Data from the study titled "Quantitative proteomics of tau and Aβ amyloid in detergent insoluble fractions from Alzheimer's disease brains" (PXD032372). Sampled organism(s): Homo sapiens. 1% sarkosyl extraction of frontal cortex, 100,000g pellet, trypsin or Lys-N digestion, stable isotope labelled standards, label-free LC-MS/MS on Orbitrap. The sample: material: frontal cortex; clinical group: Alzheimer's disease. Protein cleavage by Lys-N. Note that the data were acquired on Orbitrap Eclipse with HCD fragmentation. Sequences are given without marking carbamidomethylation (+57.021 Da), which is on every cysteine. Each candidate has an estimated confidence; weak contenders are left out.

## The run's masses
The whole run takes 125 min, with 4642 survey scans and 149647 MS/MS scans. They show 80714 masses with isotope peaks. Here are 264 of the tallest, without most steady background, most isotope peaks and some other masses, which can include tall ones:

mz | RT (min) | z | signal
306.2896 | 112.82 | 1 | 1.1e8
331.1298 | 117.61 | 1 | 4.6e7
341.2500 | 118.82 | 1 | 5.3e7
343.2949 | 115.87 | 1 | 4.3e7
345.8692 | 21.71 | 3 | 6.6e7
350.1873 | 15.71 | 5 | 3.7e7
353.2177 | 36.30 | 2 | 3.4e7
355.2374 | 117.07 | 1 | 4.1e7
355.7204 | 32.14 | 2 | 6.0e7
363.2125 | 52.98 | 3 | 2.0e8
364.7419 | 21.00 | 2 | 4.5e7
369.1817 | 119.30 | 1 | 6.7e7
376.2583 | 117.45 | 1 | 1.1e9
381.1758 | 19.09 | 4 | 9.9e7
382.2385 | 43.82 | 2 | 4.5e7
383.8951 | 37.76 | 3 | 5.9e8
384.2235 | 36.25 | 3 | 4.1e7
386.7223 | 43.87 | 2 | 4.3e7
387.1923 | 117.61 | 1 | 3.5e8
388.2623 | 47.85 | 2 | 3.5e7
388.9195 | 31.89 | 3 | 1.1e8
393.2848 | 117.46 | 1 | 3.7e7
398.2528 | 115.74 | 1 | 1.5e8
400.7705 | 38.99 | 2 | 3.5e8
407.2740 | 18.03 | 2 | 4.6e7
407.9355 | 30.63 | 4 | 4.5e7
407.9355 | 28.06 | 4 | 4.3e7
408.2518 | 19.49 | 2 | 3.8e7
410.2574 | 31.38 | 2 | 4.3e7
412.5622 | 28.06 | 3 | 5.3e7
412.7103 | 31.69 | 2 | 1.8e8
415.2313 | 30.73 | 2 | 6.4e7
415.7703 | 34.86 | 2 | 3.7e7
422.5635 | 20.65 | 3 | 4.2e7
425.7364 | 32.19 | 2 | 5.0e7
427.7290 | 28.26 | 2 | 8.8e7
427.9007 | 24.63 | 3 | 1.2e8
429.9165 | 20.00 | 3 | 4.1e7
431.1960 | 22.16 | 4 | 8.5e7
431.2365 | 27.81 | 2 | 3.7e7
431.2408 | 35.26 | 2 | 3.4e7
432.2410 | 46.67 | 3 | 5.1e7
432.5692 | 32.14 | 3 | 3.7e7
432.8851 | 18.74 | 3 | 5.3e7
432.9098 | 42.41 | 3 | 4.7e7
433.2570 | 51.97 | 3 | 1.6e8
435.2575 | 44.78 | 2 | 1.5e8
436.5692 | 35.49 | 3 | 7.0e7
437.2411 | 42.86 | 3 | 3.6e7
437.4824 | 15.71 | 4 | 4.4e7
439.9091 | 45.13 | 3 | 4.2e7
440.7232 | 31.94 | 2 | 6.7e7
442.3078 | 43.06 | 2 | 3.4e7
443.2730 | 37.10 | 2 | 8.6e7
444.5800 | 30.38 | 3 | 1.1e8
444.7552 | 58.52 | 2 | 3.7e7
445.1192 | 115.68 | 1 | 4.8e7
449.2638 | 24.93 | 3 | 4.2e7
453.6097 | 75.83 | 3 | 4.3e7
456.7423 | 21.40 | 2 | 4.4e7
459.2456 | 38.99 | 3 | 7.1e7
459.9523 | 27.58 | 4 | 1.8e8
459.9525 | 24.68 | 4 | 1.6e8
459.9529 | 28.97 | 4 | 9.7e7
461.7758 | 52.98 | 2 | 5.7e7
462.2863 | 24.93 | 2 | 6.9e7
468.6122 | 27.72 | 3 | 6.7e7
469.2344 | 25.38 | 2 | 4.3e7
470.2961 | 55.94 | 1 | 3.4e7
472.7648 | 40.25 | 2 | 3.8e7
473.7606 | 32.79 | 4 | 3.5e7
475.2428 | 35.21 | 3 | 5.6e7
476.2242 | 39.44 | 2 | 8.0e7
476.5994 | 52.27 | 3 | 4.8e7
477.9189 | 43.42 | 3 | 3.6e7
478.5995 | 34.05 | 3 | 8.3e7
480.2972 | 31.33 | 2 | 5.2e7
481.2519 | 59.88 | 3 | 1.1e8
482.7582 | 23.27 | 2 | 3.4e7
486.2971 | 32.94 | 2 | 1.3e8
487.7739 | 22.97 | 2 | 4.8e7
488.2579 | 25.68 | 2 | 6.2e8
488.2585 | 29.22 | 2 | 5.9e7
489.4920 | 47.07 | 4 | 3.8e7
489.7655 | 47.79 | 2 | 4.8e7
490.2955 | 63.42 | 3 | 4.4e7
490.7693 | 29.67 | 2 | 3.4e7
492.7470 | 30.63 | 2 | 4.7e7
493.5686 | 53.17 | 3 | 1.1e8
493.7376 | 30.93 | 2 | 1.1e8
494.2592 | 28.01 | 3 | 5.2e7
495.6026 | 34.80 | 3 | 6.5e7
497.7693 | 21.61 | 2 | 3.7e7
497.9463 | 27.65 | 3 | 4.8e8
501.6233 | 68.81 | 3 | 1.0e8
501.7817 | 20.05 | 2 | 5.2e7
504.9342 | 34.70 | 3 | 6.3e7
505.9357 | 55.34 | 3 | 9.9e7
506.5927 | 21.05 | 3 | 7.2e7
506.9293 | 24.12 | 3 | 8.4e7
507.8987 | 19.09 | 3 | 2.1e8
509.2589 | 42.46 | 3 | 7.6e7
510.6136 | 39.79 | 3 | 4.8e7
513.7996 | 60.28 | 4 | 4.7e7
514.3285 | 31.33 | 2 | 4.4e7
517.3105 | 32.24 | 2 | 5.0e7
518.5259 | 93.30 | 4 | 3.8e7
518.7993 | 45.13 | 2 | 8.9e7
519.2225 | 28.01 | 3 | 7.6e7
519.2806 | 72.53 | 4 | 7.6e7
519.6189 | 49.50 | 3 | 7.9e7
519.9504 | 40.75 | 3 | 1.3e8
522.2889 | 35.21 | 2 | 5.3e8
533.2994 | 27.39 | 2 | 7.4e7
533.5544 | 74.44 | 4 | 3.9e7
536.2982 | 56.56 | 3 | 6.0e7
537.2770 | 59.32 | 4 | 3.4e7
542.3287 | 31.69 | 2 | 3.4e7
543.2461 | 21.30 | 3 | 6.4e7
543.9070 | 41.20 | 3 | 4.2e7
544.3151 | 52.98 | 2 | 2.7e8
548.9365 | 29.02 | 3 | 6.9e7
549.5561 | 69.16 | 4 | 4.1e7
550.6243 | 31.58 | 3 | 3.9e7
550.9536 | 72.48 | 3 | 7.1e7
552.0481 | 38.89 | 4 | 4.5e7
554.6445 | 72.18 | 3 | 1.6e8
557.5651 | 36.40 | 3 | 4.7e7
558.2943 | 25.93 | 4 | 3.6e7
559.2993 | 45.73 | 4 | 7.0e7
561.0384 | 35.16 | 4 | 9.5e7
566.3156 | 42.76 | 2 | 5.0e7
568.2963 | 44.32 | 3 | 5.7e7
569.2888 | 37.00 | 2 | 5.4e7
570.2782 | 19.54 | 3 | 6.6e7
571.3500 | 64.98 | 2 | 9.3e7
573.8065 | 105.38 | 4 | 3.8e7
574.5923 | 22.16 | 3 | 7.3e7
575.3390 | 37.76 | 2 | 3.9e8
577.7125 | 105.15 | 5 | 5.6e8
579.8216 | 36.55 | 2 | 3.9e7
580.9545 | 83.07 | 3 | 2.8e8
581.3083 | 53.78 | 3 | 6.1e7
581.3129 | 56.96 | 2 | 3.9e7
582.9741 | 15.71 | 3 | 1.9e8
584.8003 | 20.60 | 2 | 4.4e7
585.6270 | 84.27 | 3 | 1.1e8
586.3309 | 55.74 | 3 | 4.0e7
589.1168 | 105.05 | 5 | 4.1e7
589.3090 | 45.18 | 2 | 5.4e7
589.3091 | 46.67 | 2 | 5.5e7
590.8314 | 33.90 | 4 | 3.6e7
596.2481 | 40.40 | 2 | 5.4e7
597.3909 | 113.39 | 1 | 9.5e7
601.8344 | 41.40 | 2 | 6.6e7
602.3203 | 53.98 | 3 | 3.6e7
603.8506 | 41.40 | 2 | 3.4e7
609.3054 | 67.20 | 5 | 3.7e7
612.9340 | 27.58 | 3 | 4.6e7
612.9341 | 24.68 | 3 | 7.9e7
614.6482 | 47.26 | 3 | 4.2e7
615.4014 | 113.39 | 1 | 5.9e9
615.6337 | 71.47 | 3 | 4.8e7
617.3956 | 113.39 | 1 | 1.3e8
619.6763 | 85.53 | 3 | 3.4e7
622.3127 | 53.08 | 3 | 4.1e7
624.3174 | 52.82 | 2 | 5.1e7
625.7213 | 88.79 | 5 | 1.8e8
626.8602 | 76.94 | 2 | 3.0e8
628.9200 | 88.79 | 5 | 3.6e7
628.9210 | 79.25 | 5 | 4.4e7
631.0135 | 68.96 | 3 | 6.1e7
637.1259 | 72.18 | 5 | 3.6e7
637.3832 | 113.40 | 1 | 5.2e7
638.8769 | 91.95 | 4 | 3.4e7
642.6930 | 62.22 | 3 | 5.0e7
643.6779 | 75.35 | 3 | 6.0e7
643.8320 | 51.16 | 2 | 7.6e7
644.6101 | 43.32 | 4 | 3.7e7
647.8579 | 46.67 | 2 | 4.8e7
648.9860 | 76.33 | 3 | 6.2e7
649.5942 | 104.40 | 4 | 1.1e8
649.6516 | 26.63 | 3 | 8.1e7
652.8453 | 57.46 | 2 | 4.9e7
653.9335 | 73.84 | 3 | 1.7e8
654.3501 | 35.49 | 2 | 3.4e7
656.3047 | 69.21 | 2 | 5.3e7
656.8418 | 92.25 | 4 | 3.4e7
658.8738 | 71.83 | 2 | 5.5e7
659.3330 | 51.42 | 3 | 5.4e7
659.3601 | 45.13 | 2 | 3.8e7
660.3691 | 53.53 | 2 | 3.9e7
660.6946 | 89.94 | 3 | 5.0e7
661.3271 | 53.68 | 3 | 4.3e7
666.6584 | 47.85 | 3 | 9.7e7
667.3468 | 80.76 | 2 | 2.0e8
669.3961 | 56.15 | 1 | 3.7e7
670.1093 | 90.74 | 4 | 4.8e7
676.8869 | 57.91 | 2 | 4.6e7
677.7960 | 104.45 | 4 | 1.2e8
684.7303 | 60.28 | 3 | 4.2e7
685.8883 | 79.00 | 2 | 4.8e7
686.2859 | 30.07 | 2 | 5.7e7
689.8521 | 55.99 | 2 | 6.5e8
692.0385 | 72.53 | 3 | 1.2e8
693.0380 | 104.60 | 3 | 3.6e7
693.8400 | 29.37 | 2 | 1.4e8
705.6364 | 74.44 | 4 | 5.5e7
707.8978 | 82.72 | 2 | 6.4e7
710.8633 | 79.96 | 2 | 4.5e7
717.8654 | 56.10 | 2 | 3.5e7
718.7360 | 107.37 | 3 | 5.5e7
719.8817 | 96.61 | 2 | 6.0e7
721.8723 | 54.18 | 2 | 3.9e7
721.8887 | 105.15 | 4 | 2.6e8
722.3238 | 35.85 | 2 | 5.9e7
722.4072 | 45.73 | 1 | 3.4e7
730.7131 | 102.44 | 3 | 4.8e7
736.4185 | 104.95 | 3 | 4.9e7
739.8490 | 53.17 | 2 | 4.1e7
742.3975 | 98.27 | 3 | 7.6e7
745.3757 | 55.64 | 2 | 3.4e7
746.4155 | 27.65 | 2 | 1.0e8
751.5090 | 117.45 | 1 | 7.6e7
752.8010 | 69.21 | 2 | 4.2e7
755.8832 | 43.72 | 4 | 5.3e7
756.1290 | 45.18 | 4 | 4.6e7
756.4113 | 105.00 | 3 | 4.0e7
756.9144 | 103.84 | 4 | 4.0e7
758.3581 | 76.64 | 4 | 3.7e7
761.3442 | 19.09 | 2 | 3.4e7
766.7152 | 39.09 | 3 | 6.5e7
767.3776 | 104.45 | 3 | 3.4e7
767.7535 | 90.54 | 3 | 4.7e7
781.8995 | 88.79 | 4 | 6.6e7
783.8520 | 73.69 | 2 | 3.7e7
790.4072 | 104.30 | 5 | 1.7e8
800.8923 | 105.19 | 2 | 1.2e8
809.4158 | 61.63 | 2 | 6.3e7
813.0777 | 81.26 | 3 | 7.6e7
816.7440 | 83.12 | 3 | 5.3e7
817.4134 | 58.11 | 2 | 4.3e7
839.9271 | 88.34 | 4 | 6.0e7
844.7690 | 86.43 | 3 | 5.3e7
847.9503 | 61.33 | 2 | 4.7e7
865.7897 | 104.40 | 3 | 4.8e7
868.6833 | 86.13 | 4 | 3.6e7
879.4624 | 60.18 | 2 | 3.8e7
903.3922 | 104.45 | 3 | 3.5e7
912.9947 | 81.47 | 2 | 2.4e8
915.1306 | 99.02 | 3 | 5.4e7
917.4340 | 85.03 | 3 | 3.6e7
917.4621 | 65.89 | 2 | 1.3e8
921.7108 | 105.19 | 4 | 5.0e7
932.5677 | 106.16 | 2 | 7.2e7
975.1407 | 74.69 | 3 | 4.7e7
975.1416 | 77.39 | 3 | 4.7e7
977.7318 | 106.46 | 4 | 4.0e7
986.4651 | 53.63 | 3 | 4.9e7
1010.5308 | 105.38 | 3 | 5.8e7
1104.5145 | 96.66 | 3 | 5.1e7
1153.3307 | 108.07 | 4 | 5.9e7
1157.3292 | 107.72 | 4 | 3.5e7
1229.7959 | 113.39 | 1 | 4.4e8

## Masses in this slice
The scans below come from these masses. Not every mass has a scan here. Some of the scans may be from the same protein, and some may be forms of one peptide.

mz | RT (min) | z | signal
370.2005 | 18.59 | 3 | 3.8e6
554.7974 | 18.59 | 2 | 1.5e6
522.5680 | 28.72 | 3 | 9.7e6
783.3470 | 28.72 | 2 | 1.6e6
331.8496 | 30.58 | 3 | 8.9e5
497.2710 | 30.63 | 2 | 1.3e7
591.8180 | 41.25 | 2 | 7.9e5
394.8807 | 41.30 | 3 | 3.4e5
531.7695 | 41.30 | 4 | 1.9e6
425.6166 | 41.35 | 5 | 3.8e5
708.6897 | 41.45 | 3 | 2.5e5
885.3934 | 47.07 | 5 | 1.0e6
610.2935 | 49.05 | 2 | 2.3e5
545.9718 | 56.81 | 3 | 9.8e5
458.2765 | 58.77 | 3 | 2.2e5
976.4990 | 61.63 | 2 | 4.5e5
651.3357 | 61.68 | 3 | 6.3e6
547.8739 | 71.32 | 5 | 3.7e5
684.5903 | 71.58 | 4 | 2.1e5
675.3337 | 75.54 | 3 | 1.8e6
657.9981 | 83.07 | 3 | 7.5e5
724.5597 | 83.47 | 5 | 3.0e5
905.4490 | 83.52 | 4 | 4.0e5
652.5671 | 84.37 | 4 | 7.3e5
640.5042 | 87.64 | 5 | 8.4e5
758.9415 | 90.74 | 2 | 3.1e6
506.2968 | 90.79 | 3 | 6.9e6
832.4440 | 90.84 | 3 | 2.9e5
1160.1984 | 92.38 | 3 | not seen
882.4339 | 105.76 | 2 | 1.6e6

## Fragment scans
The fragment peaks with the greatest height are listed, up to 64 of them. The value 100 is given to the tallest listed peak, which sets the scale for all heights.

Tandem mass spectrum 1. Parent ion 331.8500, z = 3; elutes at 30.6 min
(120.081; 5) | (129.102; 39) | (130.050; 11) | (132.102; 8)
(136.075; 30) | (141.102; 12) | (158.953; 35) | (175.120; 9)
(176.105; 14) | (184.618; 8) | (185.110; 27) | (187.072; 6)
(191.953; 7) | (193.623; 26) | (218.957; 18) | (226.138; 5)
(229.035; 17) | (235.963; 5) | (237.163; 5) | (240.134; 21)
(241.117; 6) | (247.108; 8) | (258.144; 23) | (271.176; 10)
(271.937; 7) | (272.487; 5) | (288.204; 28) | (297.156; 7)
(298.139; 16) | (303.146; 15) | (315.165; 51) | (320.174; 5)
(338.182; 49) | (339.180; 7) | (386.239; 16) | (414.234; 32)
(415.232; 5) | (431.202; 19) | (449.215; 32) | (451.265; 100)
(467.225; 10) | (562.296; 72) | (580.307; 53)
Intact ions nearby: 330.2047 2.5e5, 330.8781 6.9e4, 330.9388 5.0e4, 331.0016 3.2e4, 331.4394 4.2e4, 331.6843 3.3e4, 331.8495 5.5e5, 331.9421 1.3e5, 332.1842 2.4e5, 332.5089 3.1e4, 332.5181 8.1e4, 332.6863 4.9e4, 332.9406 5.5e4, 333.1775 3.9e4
Matched peaks: {"y1": 132.10, "y2": 288.20, "y3": 451.27, "y3^2": 226.14, "y4": 580.31, "b2": 258.14, "b3": 315.17, "b4": 414.23, "y2-17": 271.18, "y4-18": 562.30, "b2-18": 240.13, "b2-17": 241.12, "b3-18": 297.16, "b3-17": 298.14, "a4": 386.24, "internal EG": 187.07, "internal EYR-18": 431.20, "internal EYR": 449.22, "imm Y": 136.08}
Possible peptides:
1. KEGVEYRI (high, 99%)
From: Rho GDP-dissociation inhibitor 1 (ARHGDIA, P52565)

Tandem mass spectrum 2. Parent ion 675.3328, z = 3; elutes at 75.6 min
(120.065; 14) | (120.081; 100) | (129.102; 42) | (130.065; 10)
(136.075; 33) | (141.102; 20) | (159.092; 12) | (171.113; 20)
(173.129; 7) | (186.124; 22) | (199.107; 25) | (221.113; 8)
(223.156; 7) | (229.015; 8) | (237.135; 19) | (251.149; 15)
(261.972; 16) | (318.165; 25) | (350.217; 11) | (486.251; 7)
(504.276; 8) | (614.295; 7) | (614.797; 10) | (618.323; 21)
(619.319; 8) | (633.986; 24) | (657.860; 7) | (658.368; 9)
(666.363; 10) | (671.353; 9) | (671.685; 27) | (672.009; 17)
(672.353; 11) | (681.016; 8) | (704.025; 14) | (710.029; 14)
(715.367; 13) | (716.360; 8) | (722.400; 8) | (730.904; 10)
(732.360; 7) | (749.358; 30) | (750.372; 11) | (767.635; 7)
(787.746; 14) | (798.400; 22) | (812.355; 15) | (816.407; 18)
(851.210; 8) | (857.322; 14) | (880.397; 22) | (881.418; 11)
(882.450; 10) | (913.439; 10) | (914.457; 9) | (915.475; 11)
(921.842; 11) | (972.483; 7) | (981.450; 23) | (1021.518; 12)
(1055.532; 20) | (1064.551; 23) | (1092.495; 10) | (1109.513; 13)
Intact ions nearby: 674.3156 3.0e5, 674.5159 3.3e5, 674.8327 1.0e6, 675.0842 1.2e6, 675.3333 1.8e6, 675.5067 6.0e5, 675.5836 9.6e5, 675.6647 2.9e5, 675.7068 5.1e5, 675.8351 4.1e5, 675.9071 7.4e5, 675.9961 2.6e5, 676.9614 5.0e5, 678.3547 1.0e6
Matched peaks: {"y4": 504.28, "y5": 618.32, "y6": 749.36, "y7": 880.40, "y8": 981.45, "y9": 1109.51, "b6": 715.37, "b7": 816.41, "b8": 915.48, "y9-17": 1092.50, "b2-18^2": 120.08, "b7-18": 798.40}
Possible peptides:
1. KQEESITVQTMMNTLRD (high, 99%)
From: Secernin-1 (SCRN1, Q12765)

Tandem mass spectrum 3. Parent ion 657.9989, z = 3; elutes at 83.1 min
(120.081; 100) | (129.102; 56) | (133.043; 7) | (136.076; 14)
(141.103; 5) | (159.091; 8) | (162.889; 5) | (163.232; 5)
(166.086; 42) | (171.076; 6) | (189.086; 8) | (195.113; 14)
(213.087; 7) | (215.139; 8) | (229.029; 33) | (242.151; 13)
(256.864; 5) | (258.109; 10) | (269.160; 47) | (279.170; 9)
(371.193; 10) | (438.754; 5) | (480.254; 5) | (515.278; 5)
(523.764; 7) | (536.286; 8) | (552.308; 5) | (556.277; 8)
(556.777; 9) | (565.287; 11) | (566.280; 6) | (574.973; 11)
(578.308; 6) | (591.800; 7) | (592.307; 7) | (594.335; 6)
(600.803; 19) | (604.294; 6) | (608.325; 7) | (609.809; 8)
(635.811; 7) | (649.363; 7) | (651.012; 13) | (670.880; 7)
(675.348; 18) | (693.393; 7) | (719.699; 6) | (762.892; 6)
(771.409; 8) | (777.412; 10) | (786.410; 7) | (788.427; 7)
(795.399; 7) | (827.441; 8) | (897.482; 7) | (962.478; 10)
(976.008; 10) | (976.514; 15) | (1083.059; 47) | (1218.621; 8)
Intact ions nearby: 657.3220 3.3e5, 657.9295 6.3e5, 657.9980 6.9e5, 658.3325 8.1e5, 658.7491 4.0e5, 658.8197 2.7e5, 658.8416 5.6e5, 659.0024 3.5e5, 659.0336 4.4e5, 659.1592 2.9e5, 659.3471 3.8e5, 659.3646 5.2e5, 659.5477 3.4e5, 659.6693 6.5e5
Matched peaks: no assignments
Possible peptides: none found

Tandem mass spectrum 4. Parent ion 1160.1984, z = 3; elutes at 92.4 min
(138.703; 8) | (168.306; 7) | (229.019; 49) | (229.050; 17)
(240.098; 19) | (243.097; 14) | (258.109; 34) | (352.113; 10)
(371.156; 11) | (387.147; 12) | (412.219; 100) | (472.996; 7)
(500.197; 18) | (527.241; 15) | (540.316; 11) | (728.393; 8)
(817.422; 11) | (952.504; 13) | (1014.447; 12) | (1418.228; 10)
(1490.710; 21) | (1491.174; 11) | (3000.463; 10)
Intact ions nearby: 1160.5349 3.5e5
Matched peaks: {"y4": 412.22, "y5": 540.32, "y7": 817.42, "y18^2": 1014.45, "b2": 243.10, "b3": 371.16, "b4": 500.20, "internal EQ-18": 240.10, "internal EQ": 258.11, "internal EQE": 387.15, "internal PTAEQ": 527.24}
Possible peptides:
1. [Acetyl]-AEQEPTAEQLAQIAAENEEDEHSVNYKPPAQ (low, 60%)
From: Rho GDP-dissociation inhibitor 1 (ARHGDIA, P52565), if the peptide is right

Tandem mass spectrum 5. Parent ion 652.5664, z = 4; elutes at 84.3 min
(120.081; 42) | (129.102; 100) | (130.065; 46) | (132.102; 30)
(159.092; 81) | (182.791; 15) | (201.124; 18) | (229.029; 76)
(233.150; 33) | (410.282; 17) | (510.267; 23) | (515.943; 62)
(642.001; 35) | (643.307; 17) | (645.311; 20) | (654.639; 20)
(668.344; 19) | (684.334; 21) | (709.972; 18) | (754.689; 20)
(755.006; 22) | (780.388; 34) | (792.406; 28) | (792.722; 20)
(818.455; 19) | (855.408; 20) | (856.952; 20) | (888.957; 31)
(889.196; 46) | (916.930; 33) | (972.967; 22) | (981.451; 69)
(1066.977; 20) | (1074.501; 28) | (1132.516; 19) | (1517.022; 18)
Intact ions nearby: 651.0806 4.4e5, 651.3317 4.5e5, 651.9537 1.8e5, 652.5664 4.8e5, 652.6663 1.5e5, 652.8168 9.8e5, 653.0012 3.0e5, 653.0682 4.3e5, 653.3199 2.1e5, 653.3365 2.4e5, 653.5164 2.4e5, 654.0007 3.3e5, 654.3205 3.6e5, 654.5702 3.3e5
Matched peaks: {"y1": 132.10, "y2": 233.15, "b13^2": 780.39, "b15^2": 916.93, "b16^2": 981.45, "b16^3": 654.64, "b17^2": 1074.50, "b18^3": 754.69, "imm F": 120.08, "imm W": 159.09}
Possible peptides:
1. KSRFTDDDKTDHLSWEWNLTI (fairly high, 90%)
From: Rho GDP-dissociation inhibitor 1 (ARHGDIA, P52565)

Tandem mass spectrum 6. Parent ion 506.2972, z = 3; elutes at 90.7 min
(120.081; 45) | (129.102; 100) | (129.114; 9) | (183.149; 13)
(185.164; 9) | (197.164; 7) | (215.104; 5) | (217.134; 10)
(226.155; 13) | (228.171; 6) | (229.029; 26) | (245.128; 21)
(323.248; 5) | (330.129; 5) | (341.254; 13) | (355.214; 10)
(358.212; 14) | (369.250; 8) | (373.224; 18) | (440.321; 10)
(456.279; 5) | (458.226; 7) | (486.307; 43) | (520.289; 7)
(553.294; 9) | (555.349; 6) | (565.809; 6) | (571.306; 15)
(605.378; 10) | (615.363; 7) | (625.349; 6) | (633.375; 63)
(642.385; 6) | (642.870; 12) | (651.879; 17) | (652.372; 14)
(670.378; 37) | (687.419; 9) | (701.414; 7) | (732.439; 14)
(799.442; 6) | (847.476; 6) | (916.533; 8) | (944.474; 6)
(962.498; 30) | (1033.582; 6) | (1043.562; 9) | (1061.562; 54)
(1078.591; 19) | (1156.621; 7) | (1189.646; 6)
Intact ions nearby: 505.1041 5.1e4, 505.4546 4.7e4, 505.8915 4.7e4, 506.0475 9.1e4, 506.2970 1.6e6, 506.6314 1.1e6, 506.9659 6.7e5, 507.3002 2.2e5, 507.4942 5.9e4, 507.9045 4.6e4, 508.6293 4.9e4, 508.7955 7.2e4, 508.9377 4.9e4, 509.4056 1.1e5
Matched peaks: {"b2": 226.16, "b3": 373.22, "b4": 486.31, "b5": 633.38, "b6": 732.44, "b7": 847.48, "b8": 962.50, "b9": 1061.56, "b10": 1189.65, "b11^2": 651.88, "b12^2": 701.41, "b3-18": 355.21, "b5-18": 615.36, "b6-17^2": 358.21, "b8-18": 944.47, "b9-18": 1043.56, "b11-18^2": 642.87, "a5": 605.38, "internal VD": 215.10, "internal PF-28": 217.13, "internal VK": 228.17, "internal PF": 245.13, "internal VDD": 330.13, "internal VKL": 341.25, "internal VKLV": 440.32, "internal DVKL": 456.28, "internal DDVK": 458.23, "imm F": 120.08}
Possible peptides:
1. KPFIFVDDVKLVP (high, 99%)
From: Secernin-1 (SCRN1, Q12765)

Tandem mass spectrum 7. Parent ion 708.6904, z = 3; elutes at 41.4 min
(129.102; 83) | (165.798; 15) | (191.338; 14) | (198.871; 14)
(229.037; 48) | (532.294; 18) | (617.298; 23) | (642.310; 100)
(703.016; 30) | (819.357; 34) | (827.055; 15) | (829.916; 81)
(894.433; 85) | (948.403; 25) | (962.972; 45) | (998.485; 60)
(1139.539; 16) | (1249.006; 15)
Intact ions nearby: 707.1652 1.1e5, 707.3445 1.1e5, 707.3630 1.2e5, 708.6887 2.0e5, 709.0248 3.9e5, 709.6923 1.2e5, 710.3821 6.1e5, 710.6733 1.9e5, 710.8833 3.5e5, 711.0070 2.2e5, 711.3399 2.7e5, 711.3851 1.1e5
Matched peaks: {"y5": 617.30, "y7": 819.36, "y8": 948.40, "y14^2": 829.92, "y15^2": 894.43, "y16^2": 962.97, "y16^3": 642.31, "y17^2": 998.49, "b9^2": 532.29, "parent-17^3": 703.02}
Possible peptides:
1. KAHEWARAIIESDQEQGR (fairly high, 90%)
From: Secernin-1 (SCRN1, Q12765)

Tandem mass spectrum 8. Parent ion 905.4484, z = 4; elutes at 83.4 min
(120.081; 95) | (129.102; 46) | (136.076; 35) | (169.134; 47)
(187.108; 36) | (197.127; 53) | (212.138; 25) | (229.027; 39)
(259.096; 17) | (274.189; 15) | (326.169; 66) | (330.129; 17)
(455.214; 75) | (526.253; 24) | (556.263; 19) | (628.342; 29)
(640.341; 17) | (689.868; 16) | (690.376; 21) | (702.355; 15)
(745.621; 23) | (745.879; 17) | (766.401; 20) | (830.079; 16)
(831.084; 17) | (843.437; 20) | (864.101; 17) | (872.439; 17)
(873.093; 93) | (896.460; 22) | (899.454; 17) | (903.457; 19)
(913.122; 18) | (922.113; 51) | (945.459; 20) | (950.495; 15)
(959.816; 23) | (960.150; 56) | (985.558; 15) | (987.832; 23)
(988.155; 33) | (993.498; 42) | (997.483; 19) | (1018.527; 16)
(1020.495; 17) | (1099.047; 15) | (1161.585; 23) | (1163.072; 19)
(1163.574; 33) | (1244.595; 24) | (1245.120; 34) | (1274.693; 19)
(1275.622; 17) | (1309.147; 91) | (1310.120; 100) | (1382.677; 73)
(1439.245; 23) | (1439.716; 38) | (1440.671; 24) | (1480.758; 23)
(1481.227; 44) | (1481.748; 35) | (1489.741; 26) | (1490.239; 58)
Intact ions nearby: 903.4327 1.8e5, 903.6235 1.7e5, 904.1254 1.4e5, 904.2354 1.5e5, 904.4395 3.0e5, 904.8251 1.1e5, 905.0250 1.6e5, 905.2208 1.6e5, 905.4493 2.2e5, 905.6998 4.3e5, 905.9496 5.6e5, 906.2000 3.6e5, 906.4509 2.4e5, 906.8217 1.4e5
Matched peaks: {"y2": 187.11, "b9": 985.56, "b11^2": 640.34, "b12^2": 689.87, "b15^2": 843.44, "b21^2": 1163.07, "b22^2": 1244.60, "b22^3": 830.08, "b23^2": 1309.15, "b23^3": 873.09, "b24^2": 1382.68, "b24^3": 922.11, "b25^3": 959.82, "b26^2": 1489.74, "b26^3": 993.50, "y5-18": 526.25, "b26-18^2": 1480.76, "b26-17^2": 1481.23, "internal PVE": 326.17, "internal AEE": 330.13, "internal PVEE": 455.21, "imm F": 120.08, "imm Y": 136.08, "b25^3+i": 960.15, "b21^2+i": 1163.57, "b26^2+i": 1490.24}
Possible peptides:
1. KGVKIDKTDYMVGSYGPRAEEYEFLTPVEEAP (fairly high, 90%)
From: Rho GDP-dissociation inhibitor 1 (ARHGDIA, P52565)

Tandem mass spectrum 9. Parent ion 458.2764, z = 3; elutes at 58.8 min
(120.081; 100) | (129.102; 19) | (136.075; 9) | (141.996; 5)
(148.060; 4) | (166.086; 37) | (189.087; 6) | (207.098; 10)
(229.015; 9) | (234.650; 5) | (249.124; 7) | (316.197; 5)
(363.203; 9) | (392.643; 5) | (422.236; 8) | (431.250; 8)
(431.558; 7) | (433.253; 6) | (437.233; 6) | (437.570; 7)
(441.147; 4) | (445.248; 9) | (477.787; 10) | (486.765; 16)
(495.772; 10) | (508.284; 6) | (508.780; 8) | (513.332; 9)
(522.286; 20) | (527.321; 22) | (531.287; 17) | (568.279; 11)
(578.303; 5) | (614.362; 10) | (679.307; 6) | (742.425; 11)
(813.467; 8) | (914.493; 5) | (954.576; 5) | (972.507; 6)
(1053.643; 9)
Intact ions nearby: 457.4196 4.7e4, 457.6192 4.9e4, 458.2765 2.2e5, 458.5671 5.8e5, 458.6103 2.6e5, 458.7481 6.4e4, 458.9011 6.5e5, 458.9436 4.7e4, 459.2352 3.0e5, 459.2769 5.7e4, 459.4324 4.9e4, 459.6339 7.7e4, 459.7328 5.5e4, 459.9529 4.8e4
Matched peaks: {"y2": 207.10, "b8": 954.58, "b8^2": 477.79, "b9": 1053.64, "b9^2": 527.32, "y2-18": 189.09}
Possible peptides:
1. KTLDNRILVITS (fairly high, 90%)
From: DnaJ homolog subfamily A member 4 (DNAJA4, Q8WW22)

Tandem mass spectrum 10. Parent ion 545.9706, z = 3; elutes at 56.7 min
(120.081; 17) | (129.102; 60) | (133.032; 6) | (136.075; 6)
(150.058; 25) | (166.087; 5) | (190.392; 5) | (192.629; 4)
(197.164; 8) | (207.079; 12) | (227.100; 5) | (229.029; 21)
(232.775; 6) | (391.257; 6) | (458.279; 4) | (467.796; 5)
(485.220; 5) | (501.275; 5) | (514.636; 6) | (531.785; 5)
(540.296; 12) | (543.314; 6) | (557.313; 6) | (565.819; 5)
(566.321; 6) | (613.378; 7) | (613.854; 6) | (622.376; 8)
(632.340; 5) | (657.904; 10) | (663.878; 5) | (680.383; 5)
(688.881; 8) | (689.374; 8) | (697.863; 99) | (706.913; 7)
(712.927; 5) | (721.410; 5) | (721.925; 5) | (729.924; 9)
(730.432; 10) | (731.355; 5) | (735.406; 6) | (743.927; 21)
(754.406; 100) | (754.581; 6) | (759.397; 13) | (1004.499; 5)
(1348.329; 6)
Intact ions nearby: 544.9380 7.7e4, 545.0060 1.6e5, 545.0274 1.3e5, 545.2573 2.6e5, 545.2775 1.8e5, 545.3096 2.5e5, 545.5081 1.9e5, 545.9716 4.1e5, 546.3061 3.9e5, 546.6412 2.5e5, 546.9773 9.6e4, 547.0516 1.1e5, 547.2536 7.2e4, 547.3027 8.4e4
Matched peaks: {"y1": 150.06, "y2": 207.08, "y12^2": 697.86, "y13^2": 754.41, "b9^2": 565.82, "b13^2": 743.93, "b4-18": 458.28, "b9-17^2": 557.31, "b10-17^2": 613.85, "b13-17^2": 735.41, "parent-17^3": 540.30, "imm F": 120.08, "b9^2+i": 566.32}
Possible peptides:
1. KISFRVNREIVSGM (fairly high, 90%)
From: Rho GDP-dissociation inhibitor 1 (ARHGDIA, P52565)

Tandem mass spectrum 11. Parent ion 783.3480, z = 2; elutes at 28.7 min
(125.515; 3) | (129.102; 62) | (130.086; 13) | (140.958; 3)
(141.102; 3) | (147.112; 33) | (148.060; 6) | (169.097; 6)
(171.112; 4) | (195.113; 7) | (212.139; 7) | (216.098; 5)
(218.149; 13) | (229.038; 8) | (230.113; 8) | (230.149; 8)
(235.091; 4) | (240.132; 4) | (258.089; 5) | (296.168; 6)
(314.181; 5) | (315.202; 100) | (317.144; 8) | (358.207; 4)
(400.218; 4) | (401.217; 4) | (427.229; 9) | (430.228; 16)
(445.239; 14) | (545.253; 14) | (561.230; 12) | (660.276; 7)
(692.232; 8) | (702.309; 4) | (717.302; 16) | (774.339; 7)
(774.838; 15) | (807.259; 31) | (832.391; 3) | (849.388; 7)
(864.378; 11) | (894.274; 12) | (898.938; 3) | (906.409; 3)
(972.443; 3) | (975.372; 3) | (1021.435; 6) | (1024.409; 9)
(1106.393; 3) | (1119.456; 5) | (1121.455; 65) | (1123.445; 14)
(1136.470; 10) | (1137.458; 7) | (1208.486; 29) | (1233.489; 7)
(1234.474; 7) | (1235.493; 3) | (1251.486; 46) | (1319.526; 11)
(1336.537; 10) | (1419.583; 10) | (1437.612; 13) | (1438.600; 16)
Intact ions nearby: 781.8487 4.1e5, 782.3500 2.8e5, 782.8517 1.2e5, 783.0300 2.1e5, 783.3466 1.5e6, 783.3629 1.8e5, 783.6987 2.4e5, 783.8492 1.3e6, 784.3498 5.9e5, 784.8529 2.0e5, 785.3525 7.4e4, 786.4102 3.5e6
Matched peaks: {"y1": 147.11, "y2": 218.15, "y3": 315.20, "y4": 430.23, "y5": 545.25, "y6": 660.28, "y7": 717.30, "y8": 864.38, "y9": 1024.41, "y10": 1121.46, "y10^2": 561.23, "y11": 1208.49, "y12": 1336.54, "b2": 230.15, "b3": 358.21, "b4": 445.24, "b7": 849.39, "b8": 906.41, "b9": 1021.44, "b10": 1136.47, "b11": 1251.49, "b13": 1419.58, "y1-18": 129.10, "y1-17": 130.09, "y12-17": 1319.53, "b2-18": 212.14, "b4-18": 427.23, "b11-18": 1233.49, "b11-17": 1234.47, "parent-18^2": 774.34, "parent-17^2": 774.84, "internal PA-28": 141.10, "internal PA": 169.10, "internal QS": 216.10, "internal TQ": 230.11, "internal PC": 258.09, "internal TQS": 317.14, "internal PCFGDD": 692.23}
Possible peptides:
1. KTQSPCFGDDDPAK (high, 99%)
From: Secernin-1 (SCRN1, Q12765)

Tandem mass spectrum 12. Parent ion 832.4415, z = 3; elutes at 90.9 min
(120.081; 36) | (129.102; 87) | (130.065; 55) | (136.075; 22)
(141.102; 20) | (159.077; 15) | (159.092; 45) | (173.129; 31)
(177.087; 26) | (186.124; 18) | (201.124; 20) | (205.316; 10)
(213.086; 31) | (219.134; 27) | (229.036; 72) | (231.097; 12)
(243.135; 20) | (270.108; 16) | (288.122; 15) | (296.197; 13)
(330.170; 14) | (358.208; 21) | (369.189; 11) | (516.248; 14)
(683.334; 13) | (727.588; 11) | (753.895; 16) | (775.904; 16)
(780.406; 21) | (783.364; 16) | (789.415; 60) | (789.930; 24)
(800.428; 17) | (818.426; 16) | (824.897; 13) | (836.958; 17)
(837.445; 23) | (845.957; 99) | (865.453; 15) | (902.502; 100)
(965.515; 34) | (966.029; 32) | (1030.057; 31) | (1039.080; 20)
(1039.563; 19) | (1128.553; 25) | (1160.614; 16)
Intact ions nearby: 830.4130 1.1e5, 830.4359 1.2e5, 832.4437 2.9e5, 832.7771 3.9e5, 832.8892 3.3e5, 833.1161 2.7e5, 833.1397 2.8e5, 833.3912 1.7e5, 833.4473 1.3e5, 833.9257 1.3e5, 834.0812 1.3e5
Matched peaks: {"y2": 177.09, "b3": 358.21, "b15^2": 753.90, "b16^2": 789.42, "b17^2": 845.96, "b18^2": 902.50, "y2-18": 159.08, "y3-18": 288.12, "b16-18^2": 780.41, "b17-18^2": 836.96, "b17-17^2": 837.45, "b20-18^2": 1030.06, "internal PVV": 296.20, "imm W": 159.09}
Possible peptides:
1. KTQPVVLGTASADHTALLWSIETG (fairly high, 90%)
From: WD repeat-containing protein 37 (WDR37, Q9Y2I8)

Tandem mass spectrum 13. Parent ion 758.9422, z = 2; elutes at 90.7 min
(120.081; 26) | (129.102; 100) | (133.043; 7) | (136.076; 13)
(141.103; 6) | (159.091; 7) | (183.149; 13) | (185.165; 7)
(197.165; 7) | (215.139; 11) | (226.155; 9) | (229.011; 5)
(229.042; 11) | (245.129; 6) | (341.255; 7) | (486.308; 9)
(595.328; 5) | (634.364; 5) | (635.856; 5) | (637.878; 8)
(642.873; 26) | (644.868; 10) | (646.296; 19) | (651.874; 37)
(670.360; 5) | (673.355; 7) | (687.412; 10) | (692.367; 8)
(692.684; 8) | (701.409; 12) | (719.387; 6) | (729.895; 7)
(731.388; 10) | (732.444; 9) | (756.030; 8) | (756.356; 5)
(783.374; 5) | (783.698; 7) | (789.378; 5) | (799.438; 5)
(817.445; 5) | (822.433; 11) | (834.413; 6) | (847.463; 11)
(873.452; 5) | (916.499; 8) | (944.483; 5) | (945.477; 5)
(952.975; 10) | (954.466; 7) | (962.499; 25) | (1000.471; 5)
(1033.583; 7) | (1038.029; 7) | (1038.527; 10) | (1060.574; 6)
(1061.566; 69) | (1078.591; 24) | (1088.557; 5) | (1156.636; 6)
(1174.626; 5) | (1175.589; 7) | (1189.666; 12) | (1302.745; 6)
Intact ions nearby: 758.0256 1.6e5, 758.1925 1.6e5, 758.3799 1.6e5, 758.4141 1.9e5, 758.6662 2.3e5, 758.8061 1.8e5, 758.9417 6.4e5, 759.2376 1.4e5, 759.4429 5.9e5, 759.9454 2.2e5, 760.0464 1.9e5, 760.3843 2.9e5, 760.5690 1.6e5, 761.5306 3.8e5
The same neutral mass as scan 6, in a different charge state and at about the same time. The peaks in common include scan 6's b4, b6, b7, b8, b9, b10, b11^2 and b12^2.
Matched peaks: {"y2": 215.14, "b2": 226.16, "b4": 486.31, "b6": 732.44, "b7": 847.46, "b8": 962.50, "b9": 1061.57, "b10": 1189.67, "b10^2": 595.33, "b11": 1302.75, "b11^2": 651.87, "b12^2": 701.41, "b8-18": 944.48, "b8-17": 945.48, "b11-18^2": 642.87, "internal VKL": 341.26, "imm F": 120.08}
Possible peptides:
1. KPFIFVDDVKLVP (high, 99%)
From: Secernin-1 (SCRN1, Q12765)

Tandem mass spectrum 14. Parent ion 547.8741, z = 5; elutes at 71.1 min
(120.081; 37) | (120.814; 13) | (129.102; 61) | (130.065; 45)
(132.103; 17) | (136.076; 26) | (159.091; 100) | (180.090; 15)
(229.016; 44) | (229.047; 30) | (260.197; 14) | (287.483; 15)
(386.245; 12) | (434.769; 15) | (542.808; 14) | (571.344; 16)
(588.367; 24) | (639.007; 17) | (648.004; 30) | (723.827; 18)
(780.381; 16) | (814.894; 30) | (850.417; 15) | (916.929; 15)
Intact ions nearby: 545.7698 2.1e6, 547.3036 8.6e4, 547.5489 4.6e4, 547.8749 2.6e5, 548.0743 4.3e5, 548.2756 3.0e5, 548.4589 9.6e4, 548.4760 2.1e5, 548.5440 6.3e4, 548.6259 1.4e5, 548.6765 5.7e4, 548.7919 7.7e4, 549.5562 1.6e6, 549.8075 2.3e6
Relative to scan 5, this peptide measures about 128.10 Da heavier. Recurring here: that scan's b13^2 and b15^2. Shifted by that mass: scan 5's y1 to 260.20 (y2 here).
Matched peaks: {"y2": 260.20, "y5": 588.37, "b7": 850.42, "b12^2": 723.83, "b13^2": 780.38, "b15^2": 916.93, "y1-18": 129.10, "y5-17": 571.34, "b14-18^2": 814.89, "imm F": 120.08, "imm W": 159.09}
Possible peptides:
1. KSRFTDDDKTDHLSWEWNLTIK (fairly high, 90%)
From: Rho GDP-dissociation inhibitor 1 (ARHGDIA, P52565)

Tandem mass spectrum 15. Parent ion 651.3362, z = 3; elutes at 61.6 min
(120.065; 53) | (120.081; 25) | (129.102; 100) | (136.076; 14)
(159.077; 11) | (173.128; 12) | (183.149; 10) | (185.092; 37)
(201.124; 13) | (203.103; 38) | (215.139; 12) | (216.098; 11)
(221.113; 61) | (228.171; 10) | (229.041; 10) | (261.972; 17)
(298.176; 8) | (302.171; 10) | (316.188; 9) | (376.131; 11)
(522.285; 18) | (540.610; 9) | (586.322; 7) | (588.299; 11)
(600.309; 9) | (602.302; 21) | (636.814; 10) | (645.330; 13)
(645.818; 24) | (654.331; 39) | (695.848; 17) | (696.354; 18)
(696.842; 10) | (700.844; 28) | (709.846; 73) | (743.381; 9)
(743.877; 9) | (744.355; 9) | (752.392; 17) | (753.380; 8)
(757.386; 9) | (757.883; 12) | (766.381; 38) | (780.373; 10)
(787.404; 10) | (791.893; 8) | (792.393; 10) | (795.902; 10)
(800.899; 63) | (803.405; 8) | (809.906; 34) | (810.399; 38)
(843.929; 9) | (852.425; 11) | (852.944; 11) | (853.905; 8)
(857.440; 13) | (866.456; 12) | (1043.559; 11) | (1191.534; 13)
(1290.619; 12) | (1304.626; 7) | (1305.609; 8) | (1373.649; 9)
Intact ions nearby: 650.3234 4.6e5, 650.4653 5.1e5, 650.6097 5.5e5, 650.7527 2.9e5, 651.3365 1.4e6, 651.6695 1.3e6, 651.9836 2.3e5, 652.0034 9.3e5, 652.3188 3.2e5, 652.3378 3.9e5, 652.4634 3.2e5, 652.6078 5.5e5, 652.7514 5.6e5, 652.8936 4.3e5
Matched peaks: {"y1": 120.07, "y2": 221.11, "b2": 228.17, "b9": 1043.56, "b9^2": 522.29, "b10^2": 602.30, "b11": 1290.62, "b11^2": 645.82, "b12^2": 709.85, "b13^2": 766.38, "b14^2": 809.91, "b15^2": 866.46, "y2-18": 203.10, "y3-18": 316.19, "y15-18^2": 853.91, "b11-18^2": 636.81, "b12-18^2": 700.84, "b13-18^2": 757.39, "b13-17^2": 757.88, "b14-18^2": 800.90, "b15-18^2": 857.44, "parent-18^3": 645.33, "internal VT-28": 173.13, "internal VT": 201.12, "internal LT": 215.14, "internal SQ": 216.10, "internal SLT": 302.17}
Possible peptides:
1. KVTEGVRCICSQLSLTT (high, 99%)
From: Secernin-1 (SCRN1, Q12765)

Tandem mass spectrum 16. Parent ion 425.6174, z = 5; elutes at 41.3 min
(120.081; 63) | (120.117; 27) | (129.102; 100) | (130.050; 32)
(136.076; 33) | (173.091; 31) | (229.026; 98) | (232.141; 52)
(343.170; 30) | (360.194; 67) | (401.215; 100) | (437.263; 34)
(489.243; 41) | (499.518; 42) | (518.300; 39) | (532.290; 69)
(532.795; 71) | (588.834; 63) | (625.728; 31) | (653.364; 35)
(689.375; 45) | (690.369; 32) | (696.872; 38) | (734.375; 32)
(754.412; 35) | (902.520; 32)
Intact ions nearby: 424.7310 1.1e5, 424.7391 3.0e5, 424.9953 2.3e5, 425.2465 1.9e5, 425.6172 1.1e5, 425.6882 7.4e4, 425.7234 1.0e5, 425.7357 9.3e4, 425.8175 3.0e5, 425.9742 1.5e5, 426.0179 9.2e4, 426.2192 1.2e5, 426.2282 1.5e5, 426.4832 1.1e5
Matched peaks: {"y2": 232.14, "y3": 360.19, "y4": 489.24, "b9^2": 532.29, "b10^2": 588.83, "b11^2": 653.36, "b12^2": 696.87, "y3-17": 343.17, "b9^2+i": 532.80}
Possible peptides:
1. KAHEWARAIIESDQEQGR (fairly high, 90%)
From: Secernin-1 (SCRN1, Q12765)

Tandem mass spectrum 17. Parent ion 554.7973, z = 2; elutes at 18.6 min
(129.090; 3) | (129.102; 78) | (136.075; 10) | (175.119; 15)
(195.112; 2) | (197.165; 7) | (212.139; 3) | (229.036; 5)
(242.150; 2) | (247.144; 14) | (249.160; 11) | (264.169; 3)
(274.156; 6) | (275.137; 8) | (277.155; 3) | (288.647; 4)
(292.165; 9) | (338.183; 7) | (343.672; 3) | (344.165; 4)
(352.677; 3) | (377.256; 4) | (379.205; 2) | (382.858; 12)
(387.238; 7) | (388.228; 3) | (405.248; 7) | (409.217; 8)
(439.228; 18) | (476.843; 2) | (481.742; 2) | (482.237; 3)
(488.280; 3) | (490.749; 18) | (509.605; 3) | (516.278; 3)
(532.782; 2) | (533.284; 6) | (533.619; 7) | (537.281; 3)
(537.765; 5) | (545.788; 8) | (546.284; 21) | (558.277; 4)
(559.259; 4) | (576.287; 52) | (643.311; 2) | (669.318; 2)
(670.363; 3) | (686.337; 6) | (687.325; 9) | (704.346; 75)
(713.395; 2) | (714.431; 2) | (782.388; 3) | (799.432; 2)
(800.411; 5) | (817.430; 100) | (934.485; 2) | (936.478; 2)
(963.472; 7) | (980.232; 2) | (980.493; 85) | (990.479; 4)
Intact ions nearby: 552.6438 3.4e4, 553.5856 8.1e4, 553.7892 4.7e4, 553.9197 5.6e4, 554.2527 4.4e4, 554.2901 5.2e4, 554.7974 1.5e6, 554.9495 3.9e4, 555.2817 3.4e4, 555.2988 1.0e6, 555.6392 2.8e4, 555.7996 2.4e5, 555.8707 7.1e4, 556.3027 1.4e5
Matched peaks: {"y1": 175.12, "y2": 338.18, "y3": 439.23, "y4": 576.29, "y4^2": 288.65, "y5": 704.35, "y5^2": 352.68, "y6": 817.43, "y6^2": 409.22, "y7": 980.49, "y7^2": 490.75, "b2": 292.17, "b3": 405.25, "b5": 670.36, "y4-18": 558.28, "y4-17": 559.26, "y5-18": 686.34, "y5-17": 687.33, "y5-18^2": 343.67, "y5-17^2": 344.17, "y7-17": 963.47, "y7-18^2": 481.74, "y7-17^2": 482.24, "b2-18": 274.16, "b2-17": 275.14, "b3-18": 387.24, "b4-17": 516.28, "a2": 264.17, "a3": 377.26, "parent-18^2": 545.79, "parent-17^2": 546.28, "internal IQ": 242.15, "internal YI-28": 249.16, "internal YI": 277.16, "internal IQH": 379.21, "imm Y": 136.08}
Possible peptides:
1. KYIQHTYR (high, 99%)
From: Rho GDP-dissociation inhibitor 1 (ARHGDIA, P52565)

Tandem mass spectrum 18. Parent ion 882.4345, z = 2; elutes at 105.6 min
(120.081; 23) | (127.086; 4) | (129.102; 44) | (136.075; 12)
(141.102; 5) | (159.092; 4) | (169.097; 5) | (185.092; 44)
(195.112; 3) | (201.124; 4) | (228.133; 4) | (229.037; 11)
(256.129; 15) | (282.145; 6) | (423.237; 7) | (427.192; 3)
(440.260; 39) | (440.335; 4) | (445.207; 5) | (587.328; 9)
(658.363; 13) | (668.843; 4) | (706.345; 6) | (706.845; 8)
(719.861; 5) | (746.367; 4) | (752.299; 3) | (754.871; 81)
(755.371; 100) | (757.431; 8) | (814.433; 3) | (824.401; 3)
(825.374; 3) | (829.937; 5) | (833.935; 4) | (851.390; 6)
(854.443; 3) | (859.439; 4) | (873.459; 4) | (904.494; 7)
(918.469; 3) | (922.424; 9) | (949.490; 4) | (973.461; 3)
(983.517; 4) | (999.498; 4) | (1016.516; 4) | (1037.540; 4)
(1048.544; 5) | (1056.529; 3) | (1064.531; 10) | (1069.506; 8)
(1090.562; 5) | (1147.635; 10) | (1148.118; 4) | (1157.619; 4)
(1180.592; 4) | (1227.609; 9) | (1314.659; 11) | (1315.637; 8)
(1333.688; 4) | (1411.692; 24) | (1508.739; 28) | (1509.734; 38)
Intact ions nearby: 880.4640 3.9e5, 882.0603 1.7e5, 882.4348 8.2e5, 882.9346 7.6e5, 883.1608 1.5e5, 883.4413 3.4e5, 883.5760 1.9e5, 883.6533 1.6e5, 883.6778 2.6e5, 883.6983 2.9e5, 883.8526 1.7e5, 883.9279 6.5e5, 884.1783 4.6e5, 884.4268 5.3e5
Matched peaks: {"y4": 440.26, "y5": 587.33, "y6": 658.36, "y7": 757.43, "y8": 904.49, "y9": 1064.53, "y10": 1227.61, "y12": 1411.69, "y12^2": 706.35, "y13": 1508.74, "y13^2": 754.87, "b2": 185.09, "b3": 256.13, "y4-17": 423.24, "a3": 228.13, "internal AP-28": 141.10, "internal AP": 169.10, "internal PP": 195.11, "internal PPS": 282.15, "internal PPSY": 445.21, "imm F": 120.08, "imm Y": 136.08, "y12^2+i": 706.85, "y13^2+i": 755.37, "y13+i": 1509.73}
Possible peptides:
1. [Acetyl]-AAAPPSYCFVAFPPRA (high, 99%)
From: Secernin-1 (SCRN1, Q12765)

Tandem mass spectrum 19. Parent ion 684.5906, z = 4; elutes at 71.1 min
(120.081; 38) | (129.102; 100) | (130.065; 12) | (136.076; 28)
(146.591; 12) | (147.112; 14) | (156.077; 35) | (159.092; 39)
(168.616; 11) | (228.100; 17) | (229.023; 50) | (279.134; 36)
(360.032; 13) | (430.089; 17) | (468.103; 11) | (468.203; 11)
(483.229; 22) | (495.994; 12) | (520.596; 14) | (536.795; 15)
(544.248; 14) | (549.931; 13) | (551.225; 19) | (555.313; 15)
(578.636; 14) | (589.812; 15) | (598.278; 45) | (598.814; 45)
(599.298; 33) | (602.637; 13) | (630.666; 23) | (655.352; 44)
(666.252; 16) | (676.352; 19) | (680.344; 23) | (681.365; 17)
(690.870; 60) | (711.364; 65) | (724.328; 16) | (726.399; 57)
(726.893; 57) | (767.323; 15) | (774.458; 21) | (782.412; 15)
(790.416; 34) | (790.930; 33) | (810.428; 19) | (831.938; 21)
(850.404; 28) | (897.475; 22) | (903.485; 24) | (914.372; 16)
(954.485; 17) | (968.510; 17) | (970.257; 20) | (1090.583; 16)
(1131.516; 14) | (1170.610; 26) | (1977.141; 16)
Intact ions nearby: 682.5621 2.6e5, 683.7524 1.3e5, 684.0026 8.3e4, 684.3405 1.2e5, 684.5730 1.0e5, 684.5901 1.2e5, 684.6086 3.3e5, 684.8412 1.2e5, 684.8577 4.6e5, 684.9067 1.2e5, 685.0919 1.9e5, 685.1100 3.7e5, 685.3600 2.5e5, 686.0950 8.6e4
Matched peaks: {"y1": 147.11, "y6": 774.46, "y7": 903.49, "b7": 850.40, "b13^3": 520.60, "b18^2": 1131.52, "y1-18": 129.10, "parent-17^4": 680.34, "imm F": 120.08, "imm W": 159.09}
Possible peptides:
1. KSRFTDDDKTDHLSWEWNLTIK (fairly high, 90%)
From: Rho GDP-dissociation inhibitor 1 (ARHGDIA, P52565)

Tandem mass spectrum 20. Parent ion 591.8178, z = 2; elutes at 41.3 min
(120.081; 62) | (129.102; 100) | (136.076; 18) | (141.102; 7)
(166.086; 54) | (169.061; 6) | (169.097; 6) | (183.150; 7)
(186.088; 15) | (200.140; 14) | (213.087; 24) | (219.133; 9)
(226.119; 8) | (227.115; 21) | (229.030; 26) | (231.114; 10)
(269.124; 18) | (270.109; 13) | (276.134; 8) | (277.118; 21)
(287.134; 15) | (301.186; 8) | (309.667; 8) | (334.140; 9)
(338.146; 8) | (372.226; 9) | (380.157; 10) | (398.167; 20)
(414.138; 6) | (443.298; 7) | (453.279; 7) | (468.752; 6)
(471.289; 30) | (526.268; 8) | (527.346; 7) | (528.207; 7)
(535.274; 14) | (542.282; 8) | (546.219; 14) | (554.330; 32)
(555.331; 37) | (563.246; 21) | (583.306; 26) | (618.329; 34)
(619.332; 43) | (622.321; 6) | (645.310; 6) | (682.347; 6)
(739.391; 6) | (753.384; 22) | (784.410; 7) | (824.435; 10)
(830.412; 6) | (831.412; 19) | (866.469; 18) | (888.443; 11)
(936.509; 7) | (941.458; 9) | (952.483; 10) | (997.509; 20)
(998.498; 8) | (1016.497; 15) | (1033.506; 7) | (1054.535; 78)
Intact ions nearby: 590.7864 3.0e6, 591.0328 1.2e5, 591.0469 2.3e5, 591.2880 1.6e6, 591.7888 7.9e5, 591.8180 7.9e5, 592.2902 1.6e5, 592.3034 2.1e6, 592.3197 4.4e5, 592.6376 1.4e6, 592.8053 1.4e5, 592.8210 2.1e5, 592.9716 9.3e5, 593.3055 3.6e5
Matched peaks: {"y2": 219.13, "y6": 682.35, "y7": 753.38, "y8": 866.47, "y9": 997.51, "y10": 1054.54, "b10^2": 526.27, "b2-17": 169.10, "b8-17": 784.41, "parent-17^2": 583.31, "imm Y": 136.08}
Possible peptides:
1. KGMLARGSYSI (high, 99%)
From: Rho GDP-dissociation inhibitor 1 (ARHGDIA, P52565)
Probable second peptide in the scan: KATAVM[Oxidation]PDGQF (2+), giving y1 166.09, b2 200.14, b3 301.19, b5 471.29, y5 563.25, b6 618.33

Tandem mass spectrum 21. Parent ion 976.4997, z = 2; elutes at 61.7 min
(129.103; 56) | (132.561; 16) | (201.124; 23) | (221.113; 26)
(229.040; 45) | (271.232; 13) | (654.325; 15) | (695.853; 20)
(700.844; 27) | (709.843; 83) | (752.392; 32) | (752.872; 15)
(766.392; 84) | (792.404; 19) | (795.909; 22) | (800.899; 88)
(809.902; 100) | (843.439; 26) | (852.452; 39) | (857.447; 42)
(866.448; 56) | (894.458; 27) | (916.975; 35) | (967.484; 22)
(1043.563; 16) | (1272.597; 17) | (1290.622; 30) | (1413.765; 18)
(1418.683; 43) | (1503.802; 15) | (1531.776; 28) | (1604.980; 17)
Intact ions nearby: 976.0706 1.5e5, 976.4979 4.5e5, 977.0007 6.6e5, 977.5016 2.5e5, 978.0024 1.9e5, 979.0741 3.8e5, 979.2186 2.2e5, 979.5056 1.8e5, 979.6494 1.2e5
Same neutral mass as scan 15, at another charge and at about the same time. Recurring here: scan 15's b9, b11, b12^2, b13^2, b14^2, b15^2 and y2.
Matched peaks: {"y2": 221.11, "b9": 1043.56, "b11": 1290.62, "b12": 1418.68, "b12^2": 709.84, "b13": 1531.78, "b13^2": 766.39, "b14^2": 809.90, "b15^2": 866.45, "b16^2": 916.98, "b11-18": 1272.60, "b12-18^2": 700.84, "b14-18^2": 800.90, "b15-18^2": 857.45, "parent-18^2": 967.48, "internal VT": 201.12}
Possible peptides:
1. KVTEGVRCICSQLSLTT (fairly high, 90%)
From: Secernin-1 (SCRN1, Q12765)

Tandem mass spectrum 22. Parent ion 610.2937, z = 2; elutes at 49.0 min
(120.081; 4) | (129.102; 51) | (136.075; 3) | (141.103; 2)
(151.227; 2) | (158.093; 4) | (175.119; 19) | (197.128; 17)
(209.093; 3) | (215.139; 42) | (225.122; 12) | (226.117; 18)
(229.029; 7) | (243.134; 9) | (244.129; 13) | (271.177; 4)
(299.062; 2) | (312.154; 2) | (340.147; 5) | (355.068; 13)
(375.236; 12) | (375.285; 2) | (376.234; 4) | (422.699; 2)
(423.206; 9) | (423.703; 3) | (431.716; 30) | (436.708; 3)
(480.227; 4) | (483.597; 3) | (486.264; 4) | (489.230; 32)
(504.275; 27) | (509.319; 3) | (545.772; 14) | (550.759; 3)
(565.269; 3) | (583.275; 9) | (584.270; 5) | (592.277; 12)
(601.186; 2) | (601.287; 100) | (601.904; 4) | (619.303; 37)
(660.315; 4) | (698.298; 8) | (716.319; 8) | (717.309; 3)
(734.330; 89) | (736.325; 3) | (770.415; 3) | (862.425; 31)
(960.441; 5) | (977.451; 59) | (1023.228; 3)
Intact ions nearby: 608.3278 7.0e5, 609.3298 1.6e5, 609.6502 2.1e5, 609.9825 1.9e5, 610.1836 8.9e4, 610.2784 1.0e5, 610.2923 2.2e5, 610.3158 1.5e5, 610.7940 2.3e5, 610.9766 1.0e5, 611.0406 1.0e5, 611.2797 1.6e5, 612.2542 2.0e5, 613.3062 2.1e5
Matched peaks: {"y1": 175.12, "y3": 375.24, "y4": 504.28, "y5": 619.30, "y6": 734.33, "y7": 862.43, "y7^2": 431.72, "y8": 977.45, "y8^2": 489.23, "y9^2": 545.77, "b2": 243.13, "b5": 601.29, "b6": 716.32, "y1-17": 158.09, "y2-17": 271.18, "y4-18": 486.26, "y6-17": 717.31, "y7-17^2": 423.21, "y8-18^2": 480.23, "b2-18": 225.12, "b3-18": 340.15, "b5-18": 583.28, "b6-18": 698.30, "a2": 215.14, "internal DK": 244.13}
Possible peptides:
1. ELDKDDESLR (high, 99%)
From: Rho GDP-dissociation inhibitor 1 (ARHGDIA, P52565)

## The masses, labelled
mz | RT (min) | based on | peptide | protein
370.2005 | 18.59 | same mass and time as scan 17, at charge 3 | KYIQHTYR | ARHGDIA
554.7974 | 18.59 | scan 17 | KYIQHTYR | ARHGDIA
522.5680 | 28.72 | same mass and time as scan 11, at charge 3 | KTQSPCFGDDDPAK | SCRN1
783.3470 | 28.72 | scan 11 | KTQSPCFGDDDPAK | SCRN1
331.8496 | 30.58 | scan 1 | KEGVEYRI | ARHGDIA
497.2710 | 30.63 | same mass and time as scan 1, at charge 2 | KEGVEYRI | ARHGDIA
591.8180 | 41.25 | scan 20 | KGMLARGSYSI | ARHGDIA
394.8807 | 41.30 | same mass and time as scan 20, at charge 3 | KGMLARGSYSI | ARHGDIA
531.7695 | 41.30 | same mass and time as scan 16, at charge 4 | KAHEWARAIIESDQEQGR | SCRN1
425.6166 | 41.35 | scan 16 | KAHEWARAIIESDQEQGR | SCRN1
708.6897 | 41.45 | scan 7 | KAHEWARAIIESDQEQGR | SCRN1
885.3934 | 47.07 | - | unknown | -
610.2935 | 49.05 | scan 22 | ELDKDDESLR | ARHGDIA
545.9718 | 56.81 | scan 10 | KISFRVNREIVSGM | ARHGDIA
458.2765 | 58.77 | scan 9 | KTLDNRILVITS | DNAJA4
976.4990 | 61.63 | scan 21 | KVTEGVRCICSQLSLTT | SCRN1
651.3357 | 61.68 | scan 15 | KVTEGVRCICSQLSLTT | SCRN1
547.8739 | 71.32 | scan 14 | KSRFTDDDKTDHLSWEWNLTIK | ARHGDIA
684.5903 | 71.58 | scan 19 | KSRFTDDDKTDHLSWEWNLTIK | ARHGDIA
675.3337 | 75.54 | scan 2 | KQEESITVQTMMNTLRD | SCRN1
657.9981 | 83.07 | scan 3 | unknown | -
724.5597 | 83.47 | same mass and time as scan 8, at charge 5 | KGVKIDKTDYMVGSYGPRAEEYEFLTPVEEAP | ARHGDIA
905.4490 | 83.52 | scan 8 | KGVKIDKTDYMVGSYGPRAEEYEFLTPVEEAP | ARHGDIA
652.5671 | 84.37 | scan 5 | KSRFTDDDKTDHLSWEWNLTI | ARHGDIA
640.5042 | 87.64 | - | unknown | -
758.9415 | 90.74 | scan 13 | KPFIFVDDVKLVP | SCRN1
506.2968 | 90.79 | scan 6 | KPFIFVDDVKLVP | SCRN1
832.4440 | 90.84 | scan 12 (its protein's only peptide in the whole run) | KTQPVVLGTASADHTALLWSIETG | WDR37 (rests on one peptide)
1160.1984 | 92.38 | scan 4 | [Acetyl]-AEQEPTAEQLAQIAAENEEDEHSVNYKPPAQ (uncertain) | ARHGDIA, if the peptide is right
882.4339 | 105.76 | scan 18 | [Acetyl]-AAAPPSYCFVAFPPRA | SCRN1

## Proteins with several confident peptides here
- Scans 1, 5, 8, 10, 14, 17, 19, 20 and 22: 8 peptides of Rho GDP-dissociation inhibitor 1 (ARHGDIA, P52565). These scans cover residues 40-49 and 105-199 of its 204 residues. Scan 4 may belong here too.
- Scans 2, 6, 7, 11, 13, 15, 16, 18 and 21: 6 peptides of Secernin-1 (SCRN1, Q12765). These scans cover residues 2-17, 179-195, 244-260, 306-332 and 349-366 of its 414 residues.